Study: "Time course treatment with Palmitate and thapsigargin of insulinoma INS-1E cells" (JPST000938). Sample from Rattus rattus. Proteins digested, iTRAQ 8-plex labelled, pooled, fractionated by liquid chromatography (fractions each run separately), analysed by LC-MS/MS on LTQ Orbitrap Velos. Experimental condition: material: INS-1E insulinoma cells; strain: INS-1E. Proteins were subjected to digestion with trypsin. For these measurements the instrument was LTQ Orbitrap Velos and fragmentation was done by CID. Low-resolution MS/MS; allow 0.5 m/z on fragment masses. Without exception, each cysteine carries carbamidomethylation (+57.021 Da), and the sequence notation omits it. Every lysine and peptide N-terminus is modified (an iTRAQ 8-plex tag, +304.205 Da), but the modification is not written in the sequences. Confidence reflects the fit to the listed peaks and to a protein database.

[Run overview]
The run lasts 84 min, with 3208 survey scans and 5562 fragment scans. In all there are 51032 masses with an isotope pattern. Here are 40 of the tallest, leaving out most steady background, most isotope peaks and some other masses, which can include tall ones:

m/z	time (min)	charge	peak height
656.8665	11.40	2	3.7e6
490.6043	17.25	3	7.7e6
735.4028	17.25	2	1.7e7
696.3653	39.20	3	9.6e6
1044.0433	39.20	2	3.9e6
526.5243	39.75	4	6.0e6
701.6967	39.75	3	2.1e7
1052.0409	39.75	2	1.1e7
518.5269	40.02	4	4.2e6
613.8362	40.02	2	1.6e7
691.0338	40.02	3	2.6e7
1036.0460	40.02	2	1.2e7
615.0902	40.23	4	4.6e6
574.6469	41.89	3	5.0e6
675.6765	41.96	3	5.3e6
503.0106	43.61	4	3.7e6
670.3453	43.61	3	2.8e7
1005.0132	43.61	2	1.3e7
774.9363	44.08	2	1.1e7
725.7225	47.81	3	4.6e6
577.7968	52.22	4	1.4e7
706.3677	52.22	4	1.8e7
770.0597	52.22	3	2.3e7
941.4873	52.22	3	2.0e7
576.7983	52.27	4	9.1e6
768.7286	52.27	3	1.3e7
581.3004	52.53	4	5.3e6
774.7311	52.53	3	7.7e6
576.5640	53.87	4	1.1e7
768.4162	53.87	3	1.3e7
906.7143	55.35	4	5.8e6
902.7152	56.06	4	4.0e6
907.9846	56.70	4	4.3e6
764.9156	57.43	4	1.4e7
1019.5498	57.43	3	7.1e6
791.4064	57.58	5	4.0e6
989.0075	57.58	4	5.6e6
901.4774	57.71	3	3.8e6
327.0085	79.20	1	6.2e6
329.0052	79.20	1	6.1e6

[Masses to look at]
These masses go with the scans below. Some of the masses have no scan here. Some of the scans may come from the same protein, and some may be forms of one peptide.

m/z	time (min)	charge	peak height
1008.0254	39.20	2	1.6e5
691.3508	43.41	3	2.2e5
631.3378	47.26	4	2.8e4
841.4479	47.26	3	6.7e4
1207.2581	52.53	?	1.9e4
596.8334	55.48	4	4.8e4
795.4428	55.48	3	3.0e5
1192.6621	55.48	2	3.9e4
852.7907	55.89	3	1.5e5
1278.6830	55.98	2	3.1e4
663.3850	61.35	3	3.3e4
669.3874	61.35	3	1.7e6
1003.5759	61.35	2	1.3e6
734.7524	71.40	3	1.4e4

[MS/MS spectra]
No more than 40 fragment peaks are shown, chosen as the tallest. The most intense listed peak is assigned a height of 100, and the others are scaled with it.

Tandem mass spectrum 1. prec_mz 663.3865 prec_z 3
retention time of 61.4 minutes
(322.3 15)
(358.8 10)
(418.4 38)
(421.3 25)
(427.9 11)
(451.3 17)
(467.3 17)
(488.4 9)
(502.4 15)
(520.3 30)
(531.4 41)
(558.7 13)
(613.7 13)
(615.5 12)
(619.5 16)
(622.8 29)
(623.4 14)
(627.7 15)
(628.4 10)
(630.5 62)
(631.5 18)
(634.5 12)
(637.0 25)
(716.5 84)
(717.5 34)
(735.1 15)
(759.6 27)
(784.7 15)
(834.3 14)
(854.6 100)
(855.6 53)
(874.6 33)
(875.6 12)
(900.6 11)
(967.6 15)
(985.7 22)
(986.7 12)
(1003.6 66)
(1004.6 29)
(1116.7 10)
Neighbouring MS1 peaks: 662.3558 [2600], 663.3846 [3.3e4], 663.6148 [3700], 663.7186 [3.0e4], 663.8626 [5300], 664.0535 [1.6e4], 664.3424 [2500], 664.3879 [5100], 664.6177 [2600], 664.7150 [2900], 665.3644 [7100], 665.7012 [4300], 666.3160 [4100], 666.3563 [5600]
Sequence: ILVEDELSS[-18.0106]PVVVFR
Assignment confidence: 45%
Competing matches: ILVEDELS[-18.0106]SPVVVFR (confidence 45%)
These differ only in where the modification sits.
Protein: Pyridoxal-dependent decarboxylase domain-containing protein 1 (Pdxdc1, A0A1W2Q6L1, Rattus norvegicus)
Matched peaks (top candidate):
(322.3 15) = y2
(358.8 10) = y6^2
(418.4 38) = b1
(421.3 25) = y3
(427.9 11) = y8-H2O^2
(451.3 17) = none
(467.3 17) = none
(488.4 9) = none
(502.4 15) = y4-H2O or b6^2
(520.3 30) = y4
(531.4 41) = b2
(558.7 13) = none
(613.7 13) = none
(615.5 12) = y11^2
(619.5 16) = y5
(622.8 29) = none
(623.4 14) = none
(627.7 15) = none
(628.4 10) = none
(630.5 62) = b3
(631.5 18) = b3 13C
(634.5 12) = none
(637.0 25) = b9^2
(716.5 84) = y6
(717.5 34) = y6 13C
(735.1 15) = b11^2
(759.6 27) = b4
(784.7 15) = b12^2
(834.3 14) = b13^2
(854.6 100) = none
(855.6 53) = none
(874.6 33) = b5
(875.6 12) = b5 13C
(900.6 11) = none
(967.6 15) = y9-H2O
(985.7 22) = y9
(986.7 12) = y9 13C
(1003.6 66) = b6
(1004.6 29) = b6 13C
(1116.7 10) = b7

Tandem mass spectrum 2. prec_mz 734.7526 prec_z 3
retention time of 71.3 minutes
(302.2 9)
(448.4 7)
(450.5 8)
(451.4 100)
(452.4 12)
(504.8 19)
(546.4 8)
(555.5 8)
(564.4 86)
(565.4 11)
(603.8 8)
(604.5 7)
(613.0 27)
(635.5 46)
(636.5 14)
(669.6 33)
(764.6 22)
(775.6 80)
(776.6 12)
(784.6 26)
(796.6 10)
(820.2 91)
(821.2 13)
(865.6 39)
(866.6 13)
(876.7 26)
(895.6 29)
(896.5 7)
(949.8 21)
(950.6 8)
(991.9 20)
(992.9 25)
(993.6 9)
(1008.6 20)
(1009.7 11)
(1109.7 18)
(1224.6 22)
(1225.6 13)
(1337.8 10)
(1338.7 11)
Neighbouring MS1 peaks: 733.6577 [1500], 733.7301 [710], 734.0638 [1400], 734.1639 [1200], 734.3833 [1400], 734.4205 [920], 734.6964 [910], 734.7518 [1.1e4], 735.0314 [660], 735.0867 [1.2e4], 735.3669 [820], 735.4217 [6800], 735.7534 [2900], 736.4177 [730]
Sequence: SFEQVLTDITEAIK
Assignment confidence: 99%
Protein: Neuronal migration protein doublecortin (Dcx, Q9ESI7, Rattus norvegicus) (or a close relative)
Matched peaks:
(302.2 9) = none
(448.4 7) = b5^2
(450.5 8) = none
(451.4 100) = y1
(452.4 12) = y1 13C
(504.8 19) = b6^2
(546.4 8) = y2-H2O or b7-H2O^2
(555.5 8) = b7^2
(564.4 86) = y2
(565.4 11) = y2 13C
(603.8 8) = b8-H2O^2
(604.5 7) = none
(613.0 27) = b8^2
(635.5 46) = y3
(636.5 14) = y3 13C
(669.6 33) = b9^2
(764.6 22) = y4
(775.6 80) = b11-H2O^2
(776.6 12) = none
(784.6 26) = b11^2
(796.6 10) = b4
(820.2 91) = b12^2
(821.2 13) = none
(865.6 39) = y5
(866.6 13) = y5 13C
(876.7 26) = b13^2
(895.6 29) = b5
(896.5 7) = b5 13C
(949.8 21) = none
(950.6 8) = none
(991.9 20) = none
(992.9 25) = none
(993.6 9) = none
(1008.6 20) = b6
(1009.7 11) = b6 13C
(1109.7 18) = b7
(1224.6 22) = b8
(1225.6 13) = b8 13C
(1337.8 10) = b9
(1338.7 11) = none

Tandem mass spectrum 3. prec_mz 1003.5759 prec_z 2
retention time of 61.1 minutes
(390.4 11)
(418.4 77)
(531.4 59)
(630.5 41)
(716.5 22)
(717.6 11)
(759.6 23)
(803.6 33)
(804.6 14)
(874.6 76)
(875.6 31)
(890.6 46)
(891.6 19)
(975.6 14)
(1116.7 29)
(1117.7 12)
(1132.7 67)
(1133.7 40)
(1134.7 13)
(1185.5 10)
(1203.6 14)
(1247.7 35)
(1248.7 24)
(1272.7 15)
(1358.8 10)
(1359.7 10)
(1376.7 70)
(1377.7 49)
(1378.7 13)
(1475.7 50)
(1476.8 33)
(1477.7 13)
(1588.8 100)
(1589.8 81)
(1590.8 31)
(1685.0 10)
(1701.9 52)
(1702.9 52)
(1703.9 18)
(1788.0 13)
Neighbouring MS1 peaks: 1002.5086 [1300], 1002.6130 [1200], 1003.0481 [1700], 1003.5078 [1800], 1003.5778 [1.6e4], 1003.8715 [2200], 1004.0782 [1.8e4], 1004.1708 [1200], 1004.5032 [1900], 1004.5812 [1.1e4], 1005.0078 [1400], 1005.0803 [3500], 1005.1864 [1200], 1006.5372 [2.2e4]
Sequence: ILVEDELSSPVVVFR
Assignment confidence: 99%
Protein: Pyridoxal-dependent decarboxylase domain-containing protein 1 (Pdxdc1, A0A1W2Q6L1, Rattus norvegicus)
Matched peaks:
(390.4 11) = a1
(418.4 77) = b1
(531.4 59) = b2
(630.5 41) = b3
(716.5 22) = y6
(717.6 11) = y6 13C
(759.6 23) = b4
(803.6 33) = y7
(804.6 14) = y7 13C
(874.6 76) = b5
(875.6 31) = b5 13C
(890.6 46) = y8
(891.6 19) = y8 13C
(975.6 14) = a6
(1116.7 29) = b7
(1117.7 12) = b7 13C
(1132.7 67) = y10
(1133.7 40) = y10 13C
(1134.7 13) = none
(1185.5 10) = none
(1203.6 14) = b8
(1247.7 35) = y11
(1248.7 24) = y11 13C
(1272.7 15) = b9-H2O
(1358.8 10) = y12-H2O
(1359.7 10) = y12-NH3
(1376.7 70) = y12
(1377.7 49) = y12 13C
(1378.7 13) = none
(1475.7 50) = y13
(1476.8 33) = y13 13C
(1477.7 13) = none
(1588.8 100) = y14
(1589.8 81) = y14 13C
(1590.8 31) = none
(1685.0 10) = b13
(1701.9 52) = none
(1702.9 52) = none
(1703.9 18) = none
(1788.0 13) = none

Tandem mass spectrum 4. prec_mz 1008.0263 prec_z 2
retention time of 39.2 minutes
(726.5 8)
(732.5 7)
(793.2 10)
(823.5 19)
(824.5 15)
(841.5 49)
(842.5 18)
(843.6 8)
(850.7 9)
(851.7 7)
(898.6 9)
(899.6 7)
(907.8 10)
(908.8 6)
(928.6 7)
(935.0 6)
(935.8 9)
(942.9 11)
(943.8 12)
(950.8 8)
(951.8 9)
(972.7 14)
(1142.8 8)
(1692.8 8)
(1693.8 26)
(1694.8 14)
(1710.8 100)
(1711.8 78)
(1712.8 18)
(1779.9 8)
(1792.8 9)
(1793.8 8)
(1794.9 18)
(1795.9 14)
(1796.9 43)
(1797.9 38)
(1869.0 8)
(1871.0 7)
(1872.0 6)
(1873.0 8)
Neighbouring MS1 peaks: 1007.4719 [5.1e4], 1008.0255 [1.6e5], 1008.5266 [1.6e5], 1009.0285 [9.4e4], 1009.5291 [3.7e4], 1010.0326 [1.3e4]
Sequence: unknown

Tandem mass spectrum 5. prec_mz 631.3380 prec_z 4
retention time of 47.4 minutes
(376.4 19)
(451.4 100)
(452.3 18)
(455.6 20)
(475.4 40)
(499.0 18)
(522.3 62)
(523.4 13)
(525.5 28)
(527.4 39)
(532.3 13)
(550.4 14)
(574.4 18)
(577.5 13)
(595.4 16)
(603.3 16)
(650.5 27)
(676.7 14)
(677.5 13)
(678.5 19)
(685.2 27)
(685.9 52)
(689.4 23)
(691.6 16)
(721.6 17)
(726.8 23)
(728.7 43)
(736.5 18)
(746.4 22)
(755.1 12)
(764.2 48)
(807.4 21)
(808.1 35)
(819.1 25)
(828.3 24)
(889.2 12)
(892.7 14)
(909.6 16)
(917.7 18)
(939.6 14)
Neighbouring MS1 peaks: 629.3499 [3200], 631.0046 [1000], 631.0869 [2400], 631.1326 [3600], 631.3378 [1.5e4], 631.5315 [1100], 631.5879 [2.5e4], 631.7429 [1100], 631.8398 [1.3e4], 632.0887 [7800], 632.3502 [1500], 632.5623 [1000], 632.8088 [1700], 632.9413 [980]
Sequence: AVVN[+0.9840]GYSASDTVGAGFAQAK
Assignment confidence: 90%
Protein: Heat shock 70 kDa protein 12A (Hspa12a, A0A8I6A691, Rattus norvegicus)
Matched peaks:
(376.4 19) = b1
(451.4 100) = y1
(452.3 18) = y1 13C
(455.6 20) = none
(475.4 40) = b2
(499.0 18) = y7^2 or b7^2
(522.3 62) = y2
(523.4 13) = y2 13C
(525.5 28) = none
(527.4 39) = y8^2
(532.3 13) = none
(550.4 14) = none
(574.4 18) = b3
(577.5 13) = none
(595.4 16) = none
(603.3 16) = none
(650.5 27) = y3
(676.7 14) = none
(677.5 13) = none
(678.5 19) = none
(685.2 27) = y11^2
(685.9 52) = b11^2
(689.4 23) = b4
(691.6 16) = none
(721.6 17) = y4
(726.8 23) = none
(728.7 43) = y12^2
(736.5 18) = none
(746.4 22) = b5
(755.1 12) = b13-H2O^2 or y13-H2O^2
(764.2 48) = y13^2 or b13^2
(807.4 21) = y14^2
(808.1 35) = none
(819.1 25) = b15-H2O^2
(828.3 24) = b15^2
(889.2 12) = y15^2
(892.7 14) = none
(909.6 16) = b6
(917.7 18) = y16^2
(939.6 14) = none

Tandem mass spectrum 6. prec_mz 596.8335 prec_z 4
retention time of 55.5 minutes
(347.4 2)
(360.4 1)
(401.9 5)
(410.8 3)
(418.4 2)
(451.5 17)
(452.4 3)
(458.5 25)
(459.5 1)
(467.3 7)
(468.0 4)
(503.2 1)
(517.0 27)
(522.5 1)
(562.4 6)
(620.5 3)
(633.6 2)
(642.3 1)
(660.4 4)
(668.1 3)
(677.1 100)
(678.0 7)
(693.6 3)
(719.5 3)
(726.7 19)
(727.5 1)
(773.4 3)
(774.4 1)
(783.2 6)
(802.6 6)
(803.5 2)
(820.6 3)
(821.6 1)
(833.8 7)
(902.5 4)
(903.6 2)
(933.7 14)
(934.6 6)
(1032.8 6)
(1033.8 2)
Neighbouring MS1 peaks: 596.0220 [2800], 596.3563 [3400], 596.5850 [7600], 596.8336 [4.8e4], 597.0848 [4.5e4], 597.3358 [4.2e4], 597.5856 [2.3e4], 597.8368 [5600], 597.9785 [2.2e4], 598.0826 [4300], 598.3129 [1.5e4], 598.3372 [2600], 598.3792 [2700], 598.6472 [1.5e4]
Sequence: LSDVTLVPVSCSELEK
Assignment confidence: 99%
Protein: Putative hydrolase DDAH2 (Ddah2, Q6MG60, Rattus norvegicus)
Matched peaks:
(347.4 2) = none
(360.4 1) = none
(401.9 5) = none
(410.8 3) = none
(418.4 2) = b1
(451.5 17) = y1
(452.4 3) = y1 13C
(458.5 25) = b6-H2O^2
(459.5 1) = none
(467.3 7) = none
(468.0 4) = none
(503.2 1) = none
(517.0 27) = b7^2
(522.5 1) = none
(562.4 6) = y2-H2O
(620.5 3) = b3
(633.6 2) = none
(642.3 1) = none
(660.4 4) = none
(668.1 3) = y9-H2O^2
(677.1 100) = y9^2
(678.0 7) = none
(693.6 3) = y3
(719.5 3) = b4
(726.7 19) = y10^2
(727.5 1) = none
(773.4 3) = none
(774.4 1) = none
(783.2 6) = y11^2
(802.6 6) = b5-H2O
(803.5 2) = b5-H2O 13C
(820.6 3) = b5
(821.6 1) = b5 13C
(833.8 7) = y12^2
(902.5 4) = none
(903.6 2) = none
(933.7 14) = b6
(934.6 6) = b6 13C
(1032.8 6) = b7
(1033.8 2) = b7 13C

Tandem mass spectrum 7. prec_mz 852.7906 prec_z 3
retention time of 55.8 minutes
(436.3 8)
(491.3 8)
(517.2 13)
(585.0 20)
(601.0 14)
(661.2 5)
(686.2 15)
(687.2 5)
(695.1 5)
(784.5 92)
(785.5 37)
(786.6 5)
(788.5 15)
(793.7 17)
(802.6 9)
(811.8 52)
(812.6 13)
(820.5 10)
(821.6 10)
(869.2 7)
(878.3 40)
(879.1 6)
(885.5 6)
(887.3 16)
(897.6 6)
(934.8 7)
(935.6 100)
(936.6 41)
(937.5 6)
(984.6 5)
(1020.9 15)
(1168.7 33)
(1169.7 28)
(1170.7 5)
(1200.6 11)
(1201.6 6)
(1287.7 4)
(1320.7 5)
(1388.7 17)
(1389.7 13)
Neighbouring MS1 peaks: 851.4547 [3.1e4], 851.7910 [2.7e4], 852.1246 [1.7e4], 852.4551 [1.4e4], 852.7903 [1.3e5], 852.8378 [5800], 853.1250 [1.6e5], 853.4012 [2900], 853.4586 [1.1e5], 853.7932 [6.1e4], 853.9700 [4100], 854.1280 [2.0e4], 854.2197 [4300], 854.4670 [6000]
Sequence: ADPSLFPPASTPSSLPGLEVNR
Assignment confidence: 99%
Protein: Protein transport protein sec16 (Sec16a, A0A8I5ZTA3, Rattus norvegicus)
Matched peaks:
(436.3 8) = none
(491.3 8) = b2
(517.2 13) = y4
(585.0 20) = y11^2
(601.0 14) = b9^2
(661.2 5) = none
(686.2 15) = b11-H2O^2
(687.2 5) = none
(695.1 5) = b11^2
(784.5 92) = y7
(785.5 37) = y7 13C
(786.6 5) = none
(788.5 15) = b5
(793.7 17) = none
(802.6 9) = y16-H2O^2
(811.8 52) = y16^2
(812.6 13) = none
(820.5 10) = none
(821.6 10) = none
(869.2 7) = none
(878.3 40) = b15-H2O^2
(879.1 6) = none
(885.5 6) = none
(887.3 16) = b15^2
(897.6 6) = y8
(934.8 7) = none
(935.6 100) = b6 or b16^2
(936.6 41) = none
(937.5 6) = none
(984.6 5) = y9
(1020.9 15) = b18^2
(1168.7 33) = y11
(1169.7 28) = y11 13C
(1170.7 5) = none
(1200.6 11) = b9
(1201.6 6) = b9 13C
(1287.7 4) = b10
(1320.7 5) = none
(1388.7 17) = b11
(1389.7 13) = b11 13C

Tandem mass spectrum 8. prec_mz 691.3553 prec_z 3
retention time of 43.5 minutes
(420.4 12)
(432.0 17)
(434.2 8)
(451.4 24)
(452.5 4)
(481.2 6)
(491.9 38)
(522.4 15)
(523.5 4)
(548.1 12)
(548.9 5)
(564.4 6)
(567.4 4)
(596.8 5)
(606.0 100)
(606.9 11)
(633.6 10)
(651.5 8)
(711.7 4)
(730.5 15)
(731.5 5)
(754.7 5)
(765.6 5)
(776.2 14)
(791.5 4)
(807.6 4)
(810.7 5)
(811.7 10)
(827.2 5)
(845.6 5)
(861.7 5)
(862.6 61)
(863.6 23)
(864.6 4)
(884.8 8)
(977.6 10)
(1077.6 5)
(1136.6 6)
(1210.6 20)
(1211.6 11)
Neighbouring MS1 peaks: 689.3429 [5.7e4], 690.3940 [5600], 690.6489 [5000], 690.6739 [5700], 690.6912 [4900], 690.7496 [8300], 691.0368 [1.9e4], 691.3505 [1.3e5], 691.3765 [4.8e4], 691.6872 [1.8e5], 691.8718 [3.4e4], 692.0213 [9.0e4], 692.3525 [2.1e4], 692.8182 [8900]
Sequence: DFYHDLDPNEAK
Assignment confidence: 99%
Protein: Heat shock 70 kDa protein 12A (Hspa12a, A0A8I6A691, Rattus norvegicus)
Matched peaks:
(420.4 12) = b1
(432.0 17) = y5^2
(434.2 8) = b4^2
(451.4 24) = y1
(452.5 4) = y1 13C
(481.2 6) = none
(491.9 38) = b5^2
(522.4 15) = y2
(523.5 4) = y2 13C
(548.1 12) = b6^2
(548.9 5) = none
(564.4 6) = none
(567.4 4) = b2
(596.8 5) = none
(606.0 100) = b7^2
(606.9 11) = none
(633.6 10) = none
(651.5 8) = y3
(711.7 4) = b9^2
(730.5 15) = b3
(731.5 5) = b3 13C
(754.7 5) = none
(765.6 5) = y4
(776.2 14) = b10^2
(791.5 4) = none
(807.6 4) = none
(810.7 5) = none
(811.7 10) = b11^2
(827.2 5) = y11^2
(845.6 5) = y5-NH3
(861.7 5) = none
(862.6 61) = y5
(863.6 23) = y5 13C
(864.6 4) = none
(884.8 8) = none
(977.6 10) = y6
(1077.6 5) = b6-H2O
(1136.6 6) = none
(1210.6 20) = b7
(1211.6 11) = b7 13C

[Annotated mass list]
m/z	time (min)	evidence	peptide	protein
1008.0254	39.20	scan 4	no label	-
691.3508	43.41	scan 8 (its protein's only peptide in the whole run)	DFYHDLDPNEAK	Hspa12a (rests on one peptide)
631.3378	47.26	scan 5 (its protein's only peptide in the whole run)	AVVN[+0.9840]GYSASDTVGAGFAQAK	Hspa12a (rests on one peptide)
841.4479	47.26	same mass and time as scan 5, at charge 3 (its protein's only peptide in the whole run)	AVVN[+0.9840]GYSASDTVGAGFAQAK	Hspa12a (rests on one peptide)
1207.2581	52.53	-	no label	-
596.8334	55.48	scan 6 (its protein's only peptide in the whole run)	LSDVTLVPVSCSELEK	Ddah2 (rests on one peptide)
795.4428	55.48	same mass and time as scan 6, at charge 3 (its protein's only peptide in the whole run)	LSDVTLVPVSCSELEK	Ddah2 (rests on one peptide)
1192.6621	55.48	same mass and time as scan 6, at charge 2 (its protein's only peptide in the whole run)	LSDVTLVPVSCSELEK	Ddah2 (rests on one peptide)
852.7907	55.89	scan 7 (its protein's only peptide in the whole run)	ADPSLFPPASTPSSLPGLEVNR	Sec16a (rests on one peptide)
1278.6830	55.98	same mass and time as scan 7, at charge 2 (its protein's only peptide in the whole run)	ADPSLFPPASTPSSLPGLEVNR	Sec16a (rests on one peptide)
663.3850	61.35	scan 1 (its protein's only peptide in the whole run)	ILVEDELSS[-18.0106]PVVVFR (site uncertain)	Pdxdc1 (rests on one peptide)
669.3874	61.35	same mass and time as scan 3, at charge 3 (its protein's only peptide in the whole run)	ILVEDELSSPVVVFR	Pdxdc1 (rests on one peptide)
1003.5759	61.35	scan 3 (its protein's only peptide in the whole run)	ILVEDELSSPVVVFR	Pdxdc1 (rests on one peptide)
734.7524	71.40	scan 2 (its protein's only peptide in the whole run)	SFEQVLTDITEAIK	Dcx (or a close relative) (rests on one peptide)

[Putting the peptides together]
- Scans 5 and 8: 2 peptides of Heat shock 70 kDa protein 12A (Hspa12a, A0A8I6A691, Rattus norvegicus). These scans cover residues 136-147 and 277-296 of its 691 residues.